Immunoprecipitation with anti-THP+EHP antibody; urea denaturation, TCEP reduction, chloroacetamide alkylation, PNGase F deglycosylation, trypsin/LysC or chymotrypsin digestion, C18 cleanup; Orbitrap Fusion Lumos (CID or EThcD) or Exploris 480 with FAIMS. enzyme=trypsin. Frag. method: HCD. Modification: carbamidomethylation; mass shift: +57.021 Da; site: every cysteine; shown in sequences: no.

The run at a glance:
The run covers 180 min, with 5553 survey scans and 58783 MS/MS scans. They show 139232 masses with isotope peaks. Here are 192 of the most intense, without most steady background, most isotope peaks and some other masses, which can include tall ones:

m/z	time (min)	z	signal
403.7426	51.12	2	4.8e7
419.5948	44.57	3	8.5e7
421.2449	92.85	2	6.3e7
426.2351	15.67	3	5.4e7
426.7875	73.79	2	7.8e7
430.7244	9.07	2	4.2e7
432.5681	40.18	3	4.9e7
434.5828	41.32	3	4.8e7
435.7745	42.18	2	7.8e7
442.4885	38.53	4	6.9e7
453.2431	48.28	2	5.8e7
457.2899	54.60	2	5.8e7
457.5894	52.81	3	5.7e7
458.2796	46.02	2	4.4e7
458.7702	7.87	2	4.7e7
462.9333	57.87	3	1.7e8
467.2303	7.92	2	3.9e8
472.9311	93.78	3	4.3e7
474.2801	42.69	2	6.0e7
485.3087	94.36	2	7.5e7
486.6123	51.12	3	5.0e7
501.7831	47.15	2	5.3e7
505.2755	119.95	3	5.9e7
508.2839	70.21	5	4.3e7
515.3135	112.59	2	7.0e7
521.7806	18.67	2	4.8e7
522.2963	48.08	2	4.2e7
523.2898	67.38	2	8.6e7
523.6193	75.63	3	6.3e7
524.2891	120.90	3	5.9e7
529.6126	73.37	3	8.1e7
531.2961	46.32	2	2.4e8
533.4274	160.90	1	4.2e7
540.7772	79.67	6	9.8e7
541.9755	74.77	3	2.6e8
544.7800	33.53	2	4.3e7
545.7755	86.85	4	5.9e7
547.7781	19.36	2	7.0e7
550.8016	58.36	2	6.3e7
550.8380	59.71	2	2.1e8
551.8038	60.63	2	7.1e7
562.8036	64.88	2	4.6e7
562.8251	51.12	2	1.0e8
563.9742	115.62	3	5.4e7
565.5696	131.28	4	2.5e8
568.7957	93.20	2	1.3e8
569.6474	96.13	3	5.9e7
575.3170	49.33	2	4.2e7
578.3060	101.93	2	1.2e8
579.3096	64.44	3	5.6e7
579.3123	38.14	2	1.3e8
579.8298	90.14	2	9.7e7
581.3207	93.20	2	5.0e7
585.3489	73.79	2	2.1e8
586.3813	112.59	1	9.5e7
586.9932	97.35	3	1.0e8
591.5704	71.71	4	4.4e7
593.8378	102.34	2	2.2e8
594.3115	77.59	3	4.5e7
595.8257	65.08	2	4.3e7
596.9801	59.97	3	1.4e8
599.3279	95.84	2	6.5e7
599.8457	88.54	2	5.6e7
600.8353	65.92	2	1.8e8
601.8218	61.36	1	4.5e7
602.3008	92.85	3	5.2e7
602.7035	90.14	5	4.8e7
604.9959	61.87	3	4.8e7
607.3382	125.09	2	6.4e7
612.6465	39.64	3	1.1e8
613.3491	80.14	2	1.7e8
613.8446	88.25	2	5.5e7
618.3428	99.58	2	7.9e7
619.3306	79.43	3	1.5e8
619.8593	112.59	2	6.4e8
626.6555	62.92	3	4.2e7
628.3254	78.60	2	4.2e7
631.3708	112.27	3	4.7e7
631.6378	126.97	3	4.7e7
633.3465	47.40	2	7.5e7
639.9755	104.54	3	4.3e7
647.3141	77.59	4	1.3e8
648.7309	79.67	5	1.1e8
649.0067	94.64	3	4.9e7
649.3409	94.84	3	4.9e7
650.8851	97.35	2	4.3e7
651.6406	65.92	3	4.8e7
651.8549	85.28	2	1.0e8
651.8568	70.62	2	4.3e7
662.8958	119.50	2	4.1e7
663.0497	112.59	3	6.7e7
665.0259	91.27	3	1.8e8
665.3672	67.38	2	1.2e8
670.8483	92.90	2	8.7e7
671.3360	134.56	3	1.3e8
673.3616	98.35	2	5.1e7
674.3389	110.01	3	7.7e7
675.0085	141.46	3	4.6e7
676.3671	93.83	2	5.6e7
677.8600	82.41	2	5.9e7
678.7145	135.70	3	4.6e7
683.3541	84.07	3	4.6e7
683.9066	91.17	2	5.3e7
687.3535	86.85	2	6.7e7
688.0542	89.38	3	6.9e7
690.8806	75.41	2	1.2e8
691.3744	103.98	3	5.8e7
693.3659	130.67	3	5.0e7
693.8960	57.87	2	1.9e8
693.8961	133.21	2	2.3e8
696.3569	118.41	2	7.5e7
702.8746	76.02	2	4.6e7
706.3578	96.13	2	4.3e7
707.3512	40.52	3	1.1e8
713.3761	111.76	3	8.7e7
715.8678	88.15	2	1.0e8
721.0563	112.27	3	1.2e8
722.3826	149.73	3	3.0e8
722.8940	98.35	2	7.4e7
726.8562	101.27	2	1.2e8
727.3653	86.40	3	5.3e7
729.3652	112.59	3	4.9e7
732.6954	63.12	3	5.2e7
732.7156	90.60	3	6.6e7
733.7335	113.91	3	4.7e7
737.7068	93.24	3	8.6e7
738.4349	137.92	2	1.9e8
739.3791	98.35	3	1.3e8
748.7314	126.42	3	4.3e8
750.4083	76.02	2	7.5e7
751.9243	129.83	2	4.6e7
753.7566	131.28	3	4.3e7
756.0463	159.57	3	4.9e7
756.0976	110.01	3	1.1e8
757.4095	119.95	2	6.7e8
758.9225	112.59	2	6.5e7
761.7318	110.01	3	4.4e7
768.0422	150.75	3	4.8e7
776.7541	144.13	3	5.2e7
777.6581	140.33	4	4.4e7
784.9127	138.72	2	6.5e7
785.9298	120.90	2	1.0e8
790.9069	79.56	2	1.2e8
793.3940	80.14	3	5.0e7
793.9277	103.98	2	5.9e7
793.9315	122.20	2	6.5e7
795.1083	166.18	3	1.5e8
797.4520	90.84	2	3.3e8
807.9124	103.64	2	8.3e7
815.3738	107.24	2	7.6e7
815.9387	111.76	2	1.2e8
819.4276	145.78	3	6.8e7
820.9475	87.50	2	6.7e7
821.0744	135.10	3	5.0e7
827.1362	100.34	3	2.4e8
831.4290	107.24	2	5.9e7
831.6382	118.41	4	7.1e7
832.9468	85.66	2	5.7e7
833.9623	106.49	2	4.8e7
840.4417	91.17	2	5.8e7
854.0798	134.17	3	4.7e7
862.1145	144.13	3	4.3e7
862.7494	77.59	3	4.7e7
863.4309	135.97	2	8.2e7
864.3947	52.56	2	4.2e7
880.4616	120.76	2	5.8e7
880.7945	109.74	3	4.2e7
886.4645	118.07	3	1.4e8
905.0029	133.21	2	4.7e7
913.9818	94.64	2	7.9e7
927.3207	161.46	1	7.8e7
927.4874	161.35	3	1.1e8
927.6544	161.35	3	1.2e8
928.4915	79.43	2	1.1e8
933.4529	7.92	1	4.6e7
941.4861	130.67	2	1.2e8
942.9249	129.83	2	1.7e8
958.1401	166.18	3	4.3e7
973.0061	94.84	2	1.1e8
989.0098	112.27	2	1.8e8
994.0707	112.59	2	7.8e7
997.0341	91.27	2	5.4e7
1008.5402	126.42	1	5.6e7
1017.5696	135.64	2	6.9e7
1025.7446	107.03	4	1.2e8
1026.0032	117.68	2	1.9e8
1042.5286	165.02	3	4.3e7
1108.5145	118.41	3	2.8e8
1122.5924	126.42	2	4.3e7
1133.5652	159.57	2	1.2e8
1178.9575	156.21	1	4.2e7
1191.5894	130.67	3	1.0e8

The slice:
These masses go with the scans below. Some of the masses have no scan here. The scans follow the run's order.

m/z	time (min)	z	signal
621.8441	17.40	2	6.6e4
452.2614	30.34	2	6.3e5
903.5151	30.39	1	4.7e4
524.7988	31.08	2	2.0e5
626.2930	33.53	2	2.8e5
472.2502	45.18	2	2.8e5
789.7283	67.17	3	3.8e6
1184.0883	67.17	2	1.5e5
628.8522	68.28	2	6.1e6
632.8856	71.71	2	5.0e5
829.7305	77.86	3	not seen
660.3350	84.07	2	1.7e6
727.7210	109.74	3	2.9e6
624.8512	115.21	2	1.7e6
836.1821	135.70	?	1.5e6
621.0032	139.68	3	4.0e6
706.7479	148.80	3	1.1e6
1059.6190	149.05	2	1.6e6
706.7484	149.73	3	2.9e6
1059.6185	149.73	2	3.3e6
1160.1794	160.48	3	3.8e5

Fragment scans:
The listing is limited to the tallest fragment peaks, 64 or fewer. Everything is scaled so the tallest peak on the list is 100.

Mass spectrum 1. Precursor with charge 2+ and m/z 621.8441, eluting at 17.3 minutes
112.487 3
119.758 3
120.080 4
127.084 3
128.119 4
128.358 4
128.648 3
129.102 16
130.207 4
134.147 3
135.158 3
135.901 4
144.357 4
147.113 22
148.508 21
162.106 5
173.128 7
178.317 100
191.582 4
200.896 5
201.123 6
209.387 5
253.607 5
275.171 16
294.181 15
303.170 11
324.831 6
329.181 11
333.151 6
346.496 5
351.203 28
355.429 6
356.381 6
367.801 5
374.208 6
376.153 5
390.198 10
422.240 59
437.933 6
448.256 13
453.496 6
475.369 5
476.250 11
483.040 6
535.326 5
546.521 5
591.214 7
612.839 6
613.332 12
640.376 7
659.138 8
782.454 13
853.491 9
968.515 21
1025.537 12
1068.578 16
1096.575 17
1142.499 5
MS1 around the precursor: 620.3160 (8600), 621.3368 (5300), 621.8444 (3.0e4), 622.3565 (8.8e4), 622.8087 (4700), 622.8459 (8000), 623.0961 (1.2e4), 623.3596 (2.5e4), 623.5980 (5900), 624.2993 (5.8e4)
Peak identities: y1 = 147.113; y3 = 275.171; y4 = 390.198; b5 = 640.376; b7 = 782.454; b8 = 853.491; b9 = 968.515; b10 = 1025.537; b11 = 1096.575; y1-H2O = 129.102; y2-NH3 = 201.123; y11-H2O = 1068.578; b9-NH3^2 = 476.250; parent-H2O^2 = 612.839; parent-NH3^2 = 613.332
Peptide matches:
* RLLEQAAADGAK (confidence 90%)

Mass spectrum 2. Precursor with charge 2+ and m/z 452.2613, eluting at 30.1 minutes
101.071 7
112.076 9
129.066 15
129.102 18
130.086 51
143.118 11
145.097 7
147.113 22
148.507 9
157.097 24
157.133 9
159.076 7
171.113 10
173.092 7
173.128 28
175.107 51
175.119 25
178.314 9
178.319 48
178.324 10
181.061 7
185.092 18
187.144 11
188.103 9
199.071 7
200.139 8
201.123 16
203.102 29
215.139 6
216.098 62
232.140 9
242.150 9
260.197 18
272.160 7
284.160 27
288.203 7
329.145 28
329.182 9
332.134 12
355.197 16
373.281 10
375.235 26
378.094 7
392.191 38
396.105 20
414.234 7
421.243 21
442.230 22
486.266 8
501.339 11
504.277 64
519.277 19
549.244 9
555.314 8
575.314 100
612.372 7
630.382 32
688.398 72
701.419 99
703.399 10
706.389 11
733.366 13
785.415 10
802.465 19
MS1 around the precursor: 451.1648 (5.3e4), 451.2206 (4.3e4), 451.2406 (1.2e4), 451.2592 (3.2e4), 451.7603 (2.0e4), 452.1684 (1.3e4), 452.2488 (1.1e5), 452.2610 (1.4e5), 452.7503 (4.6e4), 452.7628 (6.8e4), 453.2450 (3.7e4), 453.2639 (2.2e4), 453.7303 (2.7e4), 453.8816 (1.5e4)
Peak identities: y1 = 147.113; y2 = 260.197; y3 = 373.281; y4 = 501.339; y5 = 630.382; y6 = 701.419; y7 = 802.465; b2 = 203.102; y1-H2O = 129.102; y1-NH3 = 130.086; y5-H2O = 612.372; b2-H2O = 185.092; a2 = 175.107; int AEQ = 329.145; int AEQL = 442.230; Imm-Q = 101.071
Peptide matches:
* TTAEQLLK (confidence 99%)
Another precursor seems to contribute: TNLAESLR, 2+, precursor 452.25. Ions: y1 = 175.119; b2 = 216.098; y2 = 288.203; b3 = 329.182; y3 = 375.235; y4 = 504.277; y5 = 575.314; y6 = 688.398

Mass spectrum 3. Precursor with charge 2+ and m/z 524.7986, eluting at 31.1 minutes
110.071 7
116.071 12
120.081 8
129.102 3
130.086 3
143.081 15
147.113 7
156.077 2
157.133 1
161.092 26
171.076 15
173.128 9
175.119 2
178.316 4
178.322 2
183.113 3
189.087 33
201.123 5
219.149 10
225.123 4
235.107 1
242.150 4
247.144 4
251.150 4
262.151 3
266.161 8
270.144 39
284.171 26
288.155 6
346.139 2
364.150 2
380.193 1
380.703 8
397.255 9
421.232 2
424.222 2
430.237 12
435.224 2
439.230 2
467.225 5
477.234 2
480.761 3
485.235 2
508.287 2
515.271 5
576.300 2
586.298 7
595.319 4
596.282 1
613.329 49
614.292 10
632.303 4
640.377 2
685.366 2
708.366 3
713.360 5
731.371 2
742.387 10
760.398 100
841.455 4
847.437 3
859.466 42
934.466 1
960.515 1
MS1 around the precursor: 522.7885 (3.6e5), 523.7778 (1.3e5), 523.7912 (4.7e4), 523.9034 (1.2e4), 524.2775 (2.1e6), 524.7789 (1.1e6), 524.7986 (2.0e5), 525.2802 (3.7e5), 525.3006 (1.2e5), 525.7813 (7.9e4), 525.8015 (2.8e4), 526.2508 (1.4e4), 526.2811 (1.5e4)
Peak identities: y1 = 175.119; y2 = 262.151; y6 = 708.366; b6 = 640.377; y7-NH3 = 847.437; y7-NH3^2 = 424.222; y8-NH3 = 960.515; y8-NH3^2 = 480.761; a2 = 157.133; Imm-F = 120.081
Peptide matches:
* ALRGELFSR (confidence 90%)
Another precursor seems to contribute: STVFSELHK, 2+, precursor 524.28. Ions: y1 = 147.113; b2 = 189.087; y2 = 284.171; b3 = 288.155; y3 = 397.255; b4 = 435.224; y5 = 613.329; y6 = 760.398; y7 = 859.466

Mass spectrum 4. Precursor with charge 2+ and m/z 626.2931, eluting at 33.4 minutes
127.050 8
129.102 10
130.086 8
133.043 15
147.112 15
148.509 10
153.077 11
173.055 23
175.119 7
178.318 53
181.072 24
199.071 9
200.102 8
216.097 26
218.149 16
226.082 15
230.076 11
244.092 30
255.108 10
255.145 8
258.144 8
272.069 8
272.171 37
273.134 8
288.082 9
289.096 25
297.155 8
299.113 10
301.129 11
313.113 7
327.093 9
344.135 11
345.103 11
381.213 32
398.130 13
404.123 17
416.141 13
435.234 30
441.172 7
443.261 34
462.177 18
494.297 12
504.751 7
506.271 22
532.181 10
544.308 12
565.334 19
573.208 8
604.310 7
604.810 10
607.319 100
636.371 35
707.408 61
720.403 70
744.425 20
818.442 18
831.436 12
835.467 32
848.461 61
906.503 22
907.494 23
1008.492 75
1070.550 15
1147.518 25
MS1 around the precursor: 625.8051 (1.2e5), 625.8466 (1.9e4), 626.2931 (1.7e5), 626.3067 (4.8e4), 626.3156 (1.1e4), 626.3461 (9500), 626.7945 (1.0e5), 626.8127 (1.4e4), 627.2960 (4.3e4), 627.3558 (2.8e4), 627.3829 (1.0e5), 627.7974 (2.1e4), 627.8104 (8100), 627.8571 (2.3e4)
Peak identities: y1 = 175.119; y2 = 272.171; y4 = 506.271; y5 = 607.319; y6 = 720.403; y7 = 848.461; y8 = 1008.492; y8^2 = 504.751; b2 = 244.092; b3 = 404.123; b4 = 532.181; y2-NH3 = 255.145; y7-NH3 = 831.436; b2-H2O = 226.082; a2 = 216.097; Imm-C(cam) = 133.043
Peptide matches:
* NECQITSFPR (confidence 99%)

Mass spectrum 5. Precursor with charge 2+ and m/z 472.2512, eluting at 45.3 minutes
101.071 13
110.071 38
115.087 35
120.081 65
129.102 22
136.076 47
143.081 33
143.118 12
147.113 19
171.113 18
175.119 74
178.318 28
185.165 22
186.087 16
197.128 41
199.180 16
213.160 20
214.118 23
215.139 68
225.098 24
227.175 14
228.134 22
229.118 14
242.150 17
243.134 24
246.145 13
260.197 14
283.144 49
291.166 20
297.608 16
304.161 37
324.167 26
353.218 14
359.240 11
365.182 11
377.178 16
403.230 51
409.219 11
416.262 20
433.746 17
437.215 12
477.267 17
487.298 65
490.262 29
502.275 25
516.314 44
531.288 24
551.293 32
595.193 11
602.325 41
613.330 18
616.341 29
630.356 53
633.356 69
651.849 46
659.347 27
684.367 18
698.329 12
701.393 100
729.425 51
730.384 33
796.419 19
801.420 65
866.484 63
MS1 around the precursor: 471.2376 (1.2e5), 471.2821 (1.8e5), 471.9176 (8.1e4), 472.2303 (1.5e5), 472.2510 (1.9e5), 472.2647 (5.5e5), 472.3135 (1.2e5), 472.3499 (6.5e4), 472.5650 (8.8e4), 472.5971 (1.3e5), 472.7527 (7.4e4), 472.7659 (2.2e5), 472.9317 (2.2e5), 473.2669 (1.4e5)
Peak identities: y1 = 175.119; y3 = 416.262; y4 = 531.288; y5 = 659.347; y6 = 730.384; y7 = 801.420; b1 = 143.081; b2 = 214.118; a1 = 115.087; Imm-Q = 101.071
Peptide matches:
* [+43.0058]-VAAQDLQR (confidence 85%)
* other (confidence 15%)

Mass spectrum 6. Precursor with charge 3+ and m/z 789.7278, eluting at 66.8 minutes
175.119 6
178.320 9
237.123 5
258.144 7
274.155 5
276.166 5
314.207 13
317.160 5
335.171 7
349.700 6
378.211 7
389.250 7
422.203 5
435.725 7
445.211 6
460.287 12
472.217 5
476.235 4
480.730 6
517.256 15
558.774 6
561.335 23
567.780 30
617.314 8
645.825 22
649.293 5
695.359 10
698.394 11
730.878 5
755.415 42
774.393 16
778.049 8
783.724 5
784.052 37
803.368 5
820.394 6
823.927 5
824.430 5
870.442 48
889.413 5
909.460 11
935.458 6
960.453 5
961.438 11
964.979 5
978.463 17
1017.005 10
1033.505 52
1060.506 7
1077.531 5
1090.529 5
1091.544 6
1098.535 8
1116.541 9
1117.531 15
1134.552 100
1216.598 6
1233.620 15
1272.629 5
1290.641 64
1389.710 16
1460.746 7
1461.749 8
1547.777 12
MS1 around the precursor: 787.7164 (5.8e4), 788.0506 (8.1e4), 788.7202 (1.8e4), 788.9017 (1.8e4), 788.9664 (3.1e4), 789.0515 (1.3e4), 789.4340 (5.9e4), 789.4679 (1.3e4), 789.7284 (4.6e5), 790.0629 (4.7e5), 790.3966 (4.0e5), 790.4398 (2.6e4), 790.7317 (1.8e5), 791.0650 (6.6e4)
Peak identities: y1 = 175.119; y2 = 276.166; y3 = 389.250; y4 = 460.287; y5 = 561.335; y6 = 698.394; y6^2 = 349.700; y7 = 755.415; y7^2 = 378.211; y8 = 870.442; y8^2 = 435.725; y9 = 1033.505; y9^2 = 517.256; y12 = 1290.641; y12^2 = 645.825; y13 = 1389.710; y13^2 = 695.359; y14 = 1460.746; y14^2 = 730.878; y15 = 1547.777; y15^2 = 774.393; y16^2 = 823.927; y18^2 = 909.460; y20^2 = 1017.005; y21^2 = 1098.535; b2 = 335.171; b3 = 422.203; b7 = 820.394; b9 = 978.463; b10 = 1077.531; b11 = 1134.552; b11^2 = 567.780; b12 = 1233.620; b12^2 = 617.314; y12-H2O = 1272.629; y19-NH3^2 = 964.979; b2-H2O = 317.160; b7-NH3 = 803.368; b8-H2O = 889.413; b8-H2O^2 = 445.211; b9-H2O = 960.453; b9-NH3 = 961.438; b9-H2O^2 = 480.730; b10-NH3 = 1060.506; b11-H2O = 1116.541; b11-NH3 = 1117.531; b11-H2O^2 = 558.774; b12-NH3 = 1216.598; parent-H2O^3 = 783.724; parent-NH3^3 = 784.052; int VSA = 258.144; y16^2+i = 824.430; y14+i = 1461.749
Peptide matches:
* [+43.0058]-KYSQGNVSAVGVTYDGHTALTR (confidence 90%)

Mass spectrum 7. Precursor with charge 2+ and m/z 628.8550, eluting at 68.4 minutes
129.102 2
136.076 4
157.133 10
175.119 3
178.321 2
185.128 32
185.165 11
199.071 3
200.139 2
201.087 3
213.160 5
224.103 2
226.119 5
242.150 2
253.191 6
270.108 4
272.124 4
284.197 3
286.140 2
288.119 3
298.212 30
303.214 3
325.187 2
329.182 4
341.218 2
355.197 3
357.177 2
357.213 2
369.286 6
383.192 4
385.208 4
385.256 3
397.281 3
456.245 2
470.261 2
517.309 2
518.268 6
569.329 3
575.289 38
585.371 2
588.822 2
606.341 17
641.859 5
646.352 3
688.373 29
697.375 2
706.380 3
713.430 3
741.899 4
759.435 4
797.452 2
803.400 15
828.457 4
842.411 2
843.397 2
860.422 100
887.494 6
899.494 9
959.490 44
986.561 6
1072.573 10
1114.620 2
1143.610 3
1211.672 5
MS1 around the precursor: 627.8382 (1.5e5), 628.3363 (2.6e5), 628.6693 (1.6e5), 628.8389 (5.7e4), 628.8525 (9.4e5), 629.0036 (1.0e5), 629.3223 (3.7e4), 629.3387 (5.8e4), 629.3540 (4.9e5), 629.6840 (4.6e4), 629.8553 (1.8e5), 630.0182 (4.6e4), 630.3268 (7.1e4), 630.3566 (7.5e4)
Peak identities: y1 = 175.119; y5 = 518.268; y6 = 575.289; y7 = 688.373; y8 = 803.400; y9 = 860.422; y10 = 959.490; y11 = 1072.573; y12 = 1143.610; b2 = 185.128; b3 = 298.212; b4 = 397.281; b6 = 569.329; y9-H2O = 842.411; y9-NH3 = 843.397; a2 = 157.133; a4 = 369.286; int LV-CO = 185.165; int LV = 213.160; int VGD = 272.124; int ALV = 284.197; int GDI = 286.140; int IGGT = 329.182; int ALVG = 341.218; int LVGD = 385.208
Peptide matches:
* LALVGDIGGTNAR (confidence 99%)

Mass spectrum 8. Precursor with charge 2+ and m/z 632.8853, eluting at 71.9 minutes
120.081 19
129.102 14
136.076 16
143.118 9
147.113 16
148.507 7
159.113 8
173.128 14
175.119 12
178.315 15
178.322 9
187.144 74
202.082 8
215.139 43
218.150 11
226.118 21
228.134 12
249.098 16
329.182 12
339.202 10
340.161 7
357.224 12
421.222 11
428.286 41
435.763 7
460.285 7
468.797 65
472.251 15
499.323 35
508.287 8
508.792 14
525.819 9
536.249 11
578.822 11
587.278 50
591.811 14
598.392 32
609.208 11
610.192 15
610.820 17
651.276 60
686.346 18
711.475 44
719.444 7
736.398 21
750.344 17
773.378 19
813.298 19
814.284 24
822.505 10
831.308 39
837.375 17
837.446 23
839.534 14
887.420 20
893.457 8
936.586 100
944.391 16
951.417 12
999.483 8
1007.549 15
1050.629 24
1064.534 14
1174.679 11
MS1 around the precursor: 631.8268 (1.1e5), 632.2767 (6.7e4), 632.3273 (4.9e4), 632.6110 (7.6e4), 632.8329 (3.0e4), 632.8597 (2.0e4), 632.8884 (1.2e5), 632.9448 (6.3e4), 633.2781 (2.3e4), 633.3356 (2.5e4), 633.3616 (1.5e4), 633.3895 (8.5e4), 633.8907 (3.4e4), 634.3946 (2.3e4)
Peak identities: y1 = 147.113; y2 = 218.150; y4 = 428.286; y5 = 499.323; y6 = 598.392; y7 = 711.475; y8 = 839.534; y9 = 936.586; y9^2 = 468.797; y10 = 1050.629; y10^2 = 525.819; b2 = 215.139; b3 = 329.182; y1-H2O = 129.102; y8-NH3 = 822.505; y9-NH3^2 = 460.285; a2 = 187.144; int PQ = 226.118; int LN = 228.134; int PQL = 339.202; int NPQ = 340.161
Peptide matches:
* TLNPQLVAPIAK (confidence 99%)

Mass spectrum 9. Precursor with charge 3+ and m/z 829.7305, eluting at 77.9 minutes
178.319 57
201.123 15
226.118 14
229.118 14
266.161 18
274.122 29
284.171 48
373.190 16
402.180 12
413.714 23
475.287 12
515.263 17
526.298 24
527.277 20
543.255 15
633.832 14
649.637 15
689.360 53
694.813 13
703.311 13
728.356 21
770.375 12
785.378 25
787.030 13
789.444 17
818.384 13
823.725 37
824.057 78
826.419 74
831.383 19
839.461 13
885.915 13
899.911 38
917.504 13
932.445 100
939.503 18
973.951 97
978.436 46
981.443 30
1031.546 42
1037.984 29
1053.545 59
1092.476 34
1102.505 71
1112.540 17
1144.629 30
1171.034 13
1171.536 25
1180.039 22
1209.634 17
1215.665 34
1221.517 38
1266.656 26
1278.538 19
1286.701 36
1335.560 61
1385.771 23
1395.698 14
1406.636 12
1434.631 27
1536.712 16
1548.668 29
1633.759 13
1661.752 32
Peak identities: y2 = 284.171; y4 = 526.298; y5 = 689.360; y6 = 826.419; y6^2 = 413.714; y7 = 939.503; y8 = 1053.545; y8^2 = 527.277; y10 = 1209.634; y11 = 1266.656; y11^2 = 633.832; y12 = 1395.698; b2 = 229.118; b6 = 728.356; b7 = 785.378; b8 = 932.445; b9 = 1092.476; b10 = 1221.517; b11 = 1278.538; b12 = 1335.560; b13 = 1434.631; b14 = 1548.668; b15 = 1661.752; b15^2 = 831.383; b16^2 = 899.911; b17^2 = 981.443; b18^2 = 1037.984; b19^2 = 1102.505; b20^2 = 1171.034; y2-H2O = 266.161; a2 = 201.123; a13 = 1406.636; a15 = 1633.759; parent-H2O^3 = 823.725; parent-NH3^3 = 824.057; int HYLE = 543.255; b20^2+i = 1171.536
Peptide matches:
* DLVRDEGFCEGGVNIHYLEHK (confidence 99%)
Another precursor seems to contribute: ICVAALNQSNIGAVTK, 2+, precursor 829.95. Ions: b2 = 274.122; b3 = 373.190; y5 = 475.287; b5 = 515.263; y8 = 789.444; y9 = 917.504; y10 = 1031.546; y11 = 1144.629; y12 = 1215.665; y13 = 1286.701; y14 = 1385.771

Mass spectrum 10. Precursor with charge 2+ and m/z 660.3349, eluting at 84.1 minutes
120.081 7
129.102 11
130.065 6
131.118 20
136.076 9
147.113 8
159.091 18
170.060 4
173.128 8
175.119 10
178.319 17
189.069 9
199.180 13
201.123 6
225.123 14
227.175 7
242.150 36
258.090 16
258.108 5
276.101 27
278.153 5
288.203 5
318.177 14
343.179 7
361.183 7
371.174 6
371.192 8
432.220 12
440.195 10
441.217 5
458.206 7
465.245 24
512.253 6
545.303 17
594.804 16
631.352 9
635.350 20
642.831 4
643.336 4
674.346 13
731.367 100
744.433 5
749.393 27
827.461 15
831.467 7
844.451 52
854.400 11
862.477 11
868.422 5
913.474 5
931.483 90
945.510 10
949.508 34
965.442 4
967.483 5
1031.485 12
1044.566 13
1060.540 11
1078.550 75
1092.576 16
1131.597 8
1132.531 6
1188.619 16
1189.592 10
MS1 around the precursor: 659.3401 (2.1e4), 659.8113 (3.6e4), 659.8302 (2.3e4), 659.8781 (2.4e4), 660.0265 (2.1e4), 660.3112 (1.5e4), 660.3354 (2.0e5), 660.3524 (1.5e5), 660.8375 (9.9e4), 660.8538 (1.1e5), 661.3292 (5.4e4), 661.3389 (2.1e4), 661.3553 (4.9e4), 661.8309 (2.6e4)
Peak identities: y1 = 175.119; y3 = 361.183; y4 = 432.220; y5 = 545.303; y6 = 674.346; y7 = 731.367; y8 = 844.451; y9 = 931.483; y10 = 1044.566; y11 = 1131.597; y12 = 1188.619; b2 = 189.069; b3 = 276.101; y9-H2O = 913.474; b3-H2O = 258.090; b4-H2O = 371.174; b5-H2O = 458.206; int SL-CO = 173.128; int SL = 201.123; int LAG = 242.150; int AGE = 258.108; int GELA = 371.192
Peptide matches:
* MGSLSLGELAGER (confidence 99%)

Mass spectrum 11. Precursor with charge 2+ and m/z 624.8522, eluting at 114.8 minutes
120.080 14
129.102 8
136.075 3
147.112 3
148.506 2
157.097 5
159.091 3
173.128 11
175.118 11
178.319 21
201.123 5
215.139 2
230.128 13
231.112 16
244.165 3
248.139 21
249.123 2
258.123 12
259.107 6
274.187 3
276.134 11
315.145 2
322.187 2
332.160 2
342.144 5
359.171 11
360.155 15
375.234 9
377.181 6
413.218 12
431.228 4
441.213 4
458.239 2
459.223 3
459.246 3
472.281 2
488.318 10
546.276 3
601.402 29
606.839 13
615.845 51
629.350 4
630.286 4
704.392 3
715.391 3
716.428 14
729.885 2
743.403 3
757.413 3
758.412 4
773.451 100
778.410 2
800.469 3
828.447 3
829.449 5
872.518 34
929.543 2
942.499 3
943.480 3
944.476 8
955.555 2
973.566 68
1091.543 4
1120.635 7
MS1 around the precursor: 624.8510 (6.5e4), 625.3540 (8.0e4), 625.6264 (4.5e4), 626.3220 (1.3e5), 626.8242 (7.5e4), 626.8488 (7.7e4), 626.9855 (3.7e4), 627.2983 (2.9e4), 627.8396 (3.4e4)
Peak identities: y1 = 175.118; y2 = 274.187; y3 = 375.234; y4 = 488.318; y5 = 601.402; y6 = 716.428; y7 = 773.451; y8 = 872.518; y9 = 973.566; y10 = 1120.635; b2 = 276.134; b3 = 377.181; y9-H2O = 955.555; b2-H2O = 258.123; b2-NH3 = 259.107; b3-H2O = 359.171; b3-NH3 = 360.155; b4-H2O = 458.239; b4-NH3 = 459.223; b6-H2O = 630.286; a2 = 248.139; parent-H2O^2 = 615.845; int VG-CO = 129.102; int VG = 157.097; int TV-CO = 173.128; int TV = 201.123; int LT = 215.139; int FT-H2O = 231.112; int FT = 249.123; Imm-F = 120.080
Peptide matches:
* QFTVGDLLTVR (confidence 99%)

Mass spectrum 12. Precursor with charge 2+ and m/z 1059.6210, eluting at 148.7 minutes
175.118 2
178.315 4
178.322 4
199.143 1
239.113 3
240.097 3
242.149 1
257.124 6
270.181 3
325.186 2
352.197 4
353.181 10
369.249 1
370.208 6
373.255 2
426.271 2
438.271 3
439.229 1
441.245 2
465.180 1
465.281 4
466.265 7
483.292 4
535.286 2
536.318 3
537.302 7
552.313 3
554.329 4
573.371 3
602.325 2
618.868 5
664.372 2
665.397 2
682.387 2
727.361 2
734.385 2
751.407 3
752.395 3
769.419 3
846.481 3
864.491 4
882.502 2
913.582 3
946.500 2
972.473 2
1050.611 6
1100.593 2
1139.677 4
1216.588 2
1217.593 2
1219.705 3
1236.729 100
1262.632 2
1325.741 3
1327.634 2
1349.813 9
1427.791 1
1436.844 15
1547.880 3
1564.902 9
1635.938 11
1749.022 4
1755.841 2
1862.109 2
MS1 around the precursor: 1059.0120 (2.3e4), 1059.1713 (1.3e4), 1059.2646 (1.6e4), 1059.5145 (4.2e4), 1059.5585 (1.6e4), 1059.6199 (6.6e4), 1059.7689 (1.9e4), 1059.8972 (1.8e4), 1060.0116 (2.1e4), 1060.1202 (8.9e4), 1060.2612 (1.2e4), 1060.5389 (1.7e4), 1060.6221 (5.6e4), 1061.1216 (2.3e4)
Peak identities: y1 = 175.118; y3 = 373.255; y5 = 573.371; y8 = 913.582; y10 = 1139.677; y11 = 1236.729; y11^2 = 618.868; y12 = 1349.813; y13 = 1436.844; y14 = 1564.902; y15 = 1635.938; y16 = 1749.022; y17 = 1862.109; b2 = 257.124; b3 = 370.208; b4 = 483.292; b5 = 554.329; b6 = 682.387; b7 = 769.419; b8 = 882.502; y11-NH3 = 1219.705; y14-NH3 = 1547.880; b2-H2O = 239.113; b2-NH3 = 240.097; b3-H2O = 352.197; b3-NH3 = 353.181; b4-H2O = 465.281; b4-NH3 = 466.265; b5-H2O = 536.318; b5-NH3 = 537.302; b6-H2O = 664.372; b7-H2O = 751.407; b7-NH3 = 752.395; b8-H2O = 864.491; parent-H2O^2 = 1050.611; int VV = 199.143; int QL = 242.149; int QLLA = 426.271
Peptide matches:
* QQLLAQSLPPEQLVSIVVR (confidence 99%)

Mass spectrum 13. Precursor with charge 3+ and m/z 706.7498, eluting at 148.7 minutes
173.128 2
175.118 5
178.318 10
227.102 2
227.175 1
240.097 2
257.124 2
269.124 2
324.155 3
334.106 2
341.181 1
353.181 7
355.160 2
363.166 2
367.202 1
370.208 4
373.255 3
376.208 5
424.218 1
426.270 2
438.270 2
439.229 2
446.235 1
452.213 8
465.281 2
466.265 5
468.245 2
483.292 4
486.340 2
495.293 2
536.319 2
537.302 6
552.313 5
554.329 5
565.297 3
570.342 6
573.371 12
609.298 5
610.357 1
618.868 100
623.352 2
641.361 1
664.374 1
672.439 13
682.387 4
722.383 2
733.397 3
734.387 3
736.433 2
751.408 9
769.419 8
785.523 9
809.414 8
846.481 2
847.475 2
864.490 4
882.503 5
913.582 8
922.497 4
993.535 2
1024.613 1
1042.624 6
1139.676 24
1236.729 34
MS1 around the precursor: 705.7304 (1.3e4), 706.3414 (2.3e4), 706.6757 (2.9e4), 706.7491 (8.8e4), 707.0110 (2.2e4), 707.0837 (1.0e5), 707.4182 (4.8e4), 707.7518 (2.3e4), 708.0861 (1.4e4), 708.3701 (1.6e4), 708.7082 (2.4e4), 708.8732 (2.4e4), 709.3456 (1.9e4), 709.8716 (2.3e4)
Same neutral mass as scan 12, at another charge and at about the same time. Shared peaks include that scan's b8, y1, y3, y5, y8, y10, y11 and y11^2.
Peak identities: y1 = 175.118; y3 = 373.255; y4 = 486.340; y5 = 573.371; y6 = 672.439; y7 = 785.523; y8 = 913.582; y9 = 1042.624; y10 = 1139.676; y10^2 = 570.342; y11 = 1236.729; y11^2 = 618.868; b2 = 257.124; b3 = 370.208; b4 = 483.292; b5 = 554.329; b6 = 682.387; b7 = 769.419; b8 = 882.503; y9-H2O = 1024.613; y11-NH3^2 = 610.357; b2-NH3 = 240.097; b3-NH3 = 353.181; b4-H2O = 465.281; b4-NH3 = 466.265; b5-H2O = 536.319; b5-NH3 = 537.302; b6-H2O = 664.374; b7-H2O = 751.408; b8-H2O = 864.490; int PE = 227.102; int LL = 227.175; int PPE = 324.155; int PEQ = 355.160; int QLLA = 426.270; int PPEQ = 452.213; int PEQL = 468.245; int PPEQL = 565.297
Peptide matches:
* QQLLAQSLPPEQLVSIVVR (confidence 99%)

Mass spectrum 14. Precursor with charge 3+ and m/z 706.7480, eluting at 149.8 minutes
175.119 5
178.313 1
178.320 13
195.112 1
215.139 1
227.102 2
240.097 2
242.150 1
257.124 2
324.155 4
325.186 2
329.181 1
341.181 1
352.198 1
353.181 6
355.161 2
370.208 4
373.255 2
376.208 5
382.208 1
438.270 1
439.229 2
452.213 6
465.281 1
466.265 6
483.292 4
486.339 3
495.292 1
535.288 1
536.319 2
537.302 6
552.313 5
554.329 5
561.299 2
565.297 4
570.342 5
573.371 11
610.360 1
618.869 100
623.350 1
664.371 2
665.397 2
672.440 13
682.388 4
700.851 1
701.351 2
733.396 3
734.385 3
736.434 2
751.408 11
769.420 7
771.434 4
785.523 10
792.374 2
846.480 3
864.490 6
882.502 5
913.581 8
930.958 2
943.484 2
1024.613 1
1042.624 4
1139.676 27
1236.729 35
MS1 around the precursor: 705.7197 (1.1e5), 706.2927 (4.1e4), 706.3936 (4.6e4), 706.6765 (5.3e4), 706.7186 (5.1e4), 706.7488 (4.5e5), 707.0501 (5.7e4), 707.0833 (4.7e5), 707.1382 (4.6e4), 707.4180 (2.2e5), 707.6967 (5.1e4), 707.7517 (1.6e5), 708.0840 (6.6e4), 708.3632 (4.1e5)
The same neutral mass as scan 12, at another charge. Shared peaks include scan 12's b8, y1, y3, y5, y8, y10, y11 and y11^2.
Peak identities: y1 = 175.119; y3 = 373.255; y4 = 486.339; y5 = 573.371; y6 = 672.440; y7 = 785.523; y8 = 913.581; y9 = 1042.624; y10 = 1139.676; y10^2 = 570.342; y11 = 1236.729; y11^2 = 618.869; b2 = 257.124; b3 = 370.208; b4 = 483.292; b5 = 554.329; b6 = 682.388; b7 = 769.420; b8 = 882.502; y9-H2O = 1024.613; y11-NH3^2 = 610.360; b2-NH3 = 240.097; b3-H2O = 352.198; b3-NH3 = 353.181; b4-H2O = 465.281; b4-NH3 = 466.265; b5-H2O = 536.319; b5-NH3 = 537.302; b6-H2O = 664.371; b7-H2O = 751.408; b8-H2O = 864.490; int PP = 195.112; int PE = 227.102; int QL = 242.150; int PPE = 324.155; int QSL = 329.181; int PEQ = 355.161; int PPEQ = 452.213; int PPEQL = 565.297
Peptide matches:
* QQLLAQSLPPEQLVSIVVR (confidence 99%)

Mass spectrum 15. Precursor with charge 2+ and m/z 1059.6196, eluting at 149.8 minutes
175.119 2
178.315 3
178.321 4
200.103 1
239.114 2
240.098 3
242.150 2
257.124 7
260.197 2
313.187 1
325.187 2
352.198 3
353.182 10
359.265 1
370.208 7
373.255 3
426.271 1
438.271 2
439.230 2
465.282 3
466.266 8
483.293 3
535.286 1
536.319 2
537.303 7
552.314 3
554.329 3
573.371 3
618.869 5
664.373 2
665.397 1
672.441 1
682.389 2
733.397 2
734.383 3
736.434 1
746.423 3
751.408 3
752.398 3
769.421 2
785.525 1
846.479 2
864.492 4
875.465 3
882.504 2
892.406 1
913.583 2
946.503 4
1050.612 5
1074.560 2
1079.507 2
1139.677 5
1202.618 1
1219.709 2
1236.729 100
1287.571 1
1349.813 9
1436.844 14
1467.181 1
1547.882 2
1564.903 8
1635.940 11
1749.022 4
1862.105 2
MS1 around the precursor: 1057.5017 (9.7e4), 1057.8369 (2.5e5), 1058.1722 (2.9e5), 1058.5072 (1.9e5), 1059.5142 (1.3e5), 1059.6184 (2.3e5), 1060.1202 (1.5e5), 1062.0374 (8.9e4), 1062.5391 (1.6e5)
The same neutral mass as scan 14, in a different charge state and at about the same time. Shared peaks include that scan's y3, y5, y6, y7, y8, y10, y11 and y11^2.
Peak identities: y1 = 175.119; y3 = 373.255; y5 = 573.371; y6 = 672.441; y7 = 785.525; y8 = 913.583; y10 = 1139.677; y11 = 1236.729; y11^2 = 618.869; y12 = 1349.813; y13 = 1436.844; y14 = 1564.903; y15 = 1635.940; y16 = 1749.022; y17 = 1862.105; b2 = 257.124; b3 = 370.208; b4 = 483.293; b5 = 554.329; b6 = 682.389; b7 = 769.421; b8 = 882.504; y11-NH3 = 1219.709; y14-NH3 = 1547.882; b2-H2O = 239.114; b2-NH3 = 240.098; b3-H2O = 352.198; b3-NH3 = 353.182; b4-H2O = 465.282; b4-NH3 = 466.266; b5-H2O = 536.319; b5-NH3 = 537.303; b6-H2O = 664.373; b7-H2O = 751.408; b7-NH3 = 752.398; b8-H2O = 864.492; parent-H2O^2 = 1050.612; int AQ = 200.103; int QL = 242.150; int LAQ = 313.187; int QLLA = 426.271
Peptide matches:
* QQLLAQSLPPEQLVSIVVR (confidence 99%)

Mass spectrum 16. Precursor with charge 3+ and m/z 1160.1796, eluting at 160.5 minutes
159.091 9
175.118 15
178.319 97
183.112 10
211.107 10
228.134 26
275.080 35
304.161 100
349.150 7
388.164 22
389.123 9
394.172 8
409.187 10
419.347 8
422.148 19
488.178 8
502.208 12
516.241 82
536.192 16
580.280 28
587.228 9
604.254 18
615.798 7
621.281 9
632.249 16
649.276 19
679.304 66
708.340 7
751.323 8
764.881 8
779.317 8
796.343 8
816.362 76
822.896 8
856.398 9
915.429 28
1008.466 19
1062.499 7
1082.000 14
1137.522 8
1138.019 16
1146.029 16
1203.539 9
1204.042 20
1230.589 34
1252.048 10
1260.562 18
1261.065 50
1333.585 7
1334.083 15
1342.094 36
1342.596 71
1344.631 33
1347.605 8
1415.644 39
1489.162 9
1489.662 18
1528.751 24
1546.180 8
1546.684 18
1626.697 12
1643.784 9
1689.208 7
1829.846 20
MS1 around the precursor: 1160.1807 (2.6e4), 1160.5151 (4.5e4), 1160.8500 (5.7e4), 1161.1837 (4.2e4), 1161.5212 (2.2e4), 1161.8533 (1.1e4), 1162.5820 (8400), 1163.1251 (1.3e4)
Peak identities: y1 = 175.118; y2 = 304.161; y4 = 516.241; y5 = 679.304; y6 = 816.362; y7 = 915.429; y8 = 1062.499; y9^2 = 580.280; y10 = 1230.589; y10^2 = 615.798; y11 = 1344.631; y12^2 = 708.340; y13 = 1528.751; y13^2 = 764.881; y14 = 1643.784; y16 = 1829.846; y17^2 = 1008.466; y18^2 = 1082.000; y19^2 = 1146.029; y20^2 = 1203.539; y21^2 = 1260.562; y22^2 = 1342.094; y24^2 = 1489.162; y25^2 = 1546.180; b2 = 228.134; b3 = 388.164; b4 = 502.208; b5 = 649.276; b6 = 796.343; y19-NH3^2 = 1137.522; y21-NH3^2 = 1252.048; y22-NH3^2 = 1333.585; b2-NH3 = 211.107; b5-NH3 = 632.249; b6-NH3 = 779.317; a5 = 621.281; int NC = 275.080; int NCN = 389.123; int NFF = 409.187; int CNF = 422.148; int WGED = 488.178; int NCNF = 536.192; Imm-W = 159.091; y19-NH3^2+i = 1138.019; y20^2+i = 1204.042; y21^2+i = 1261.065; y22-NH3^2+i = 1334.083; y22^2+i = 1342.596; y24^2+i = 1489.662; y25^2+i = 1546.684
Peptide matches:
* LNCNFFYNDQFWGEDIANAPFVHYPDER (confidence 50%)
* LNCNFFYNDQFWGEDLANAPFVHYPDER (confidence 50%)
Leucine and isoleucine cannot be told apart here.

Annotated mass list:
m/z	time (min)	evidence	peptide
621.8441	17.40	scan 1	RLLEQAAADGAK
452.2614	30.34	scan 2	TTAEQLLK
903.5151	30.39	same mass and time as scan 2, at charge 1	TTAEQLLK
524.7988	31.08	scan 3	ALRGELFSR
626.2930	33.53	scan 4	NECQITSFPR
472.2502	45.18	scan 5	[+43.0058]-VAAQDLQR
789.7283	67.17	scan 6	[+43.0058]-KYSQGNVSAVGVTYDGHTALTR
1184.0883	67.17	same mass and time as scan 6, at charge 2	[+43.0058]-KYSQGNVSAVGVTYDGHTALTR
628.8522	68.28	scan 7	LALVGDIGGTNAR
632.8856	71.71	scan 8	TLNPQLVAPIAK
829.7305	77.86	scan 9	DLVRDEGFCEGGVNIHYLEHK
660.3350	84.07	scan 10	MGSLSLGELAGER
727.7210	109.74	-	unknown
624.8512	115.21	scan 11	QFTVGDLLTVR
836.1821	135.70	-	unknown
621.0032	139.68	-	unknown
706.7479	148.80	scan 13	QQLLAQSLPPEQLVSIVVR
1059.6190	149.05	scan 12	QQLLAQSLPPEQLVSIVVR
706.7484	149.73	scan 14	QQLLAQSLPPEQLVSIVVR
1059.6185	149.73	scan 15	QQLLAQSLPPEQLVSIVVR
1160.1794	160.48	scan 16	LNCNFFYNDQFWGEDIANAPFVHYPDER (I or L uncertain)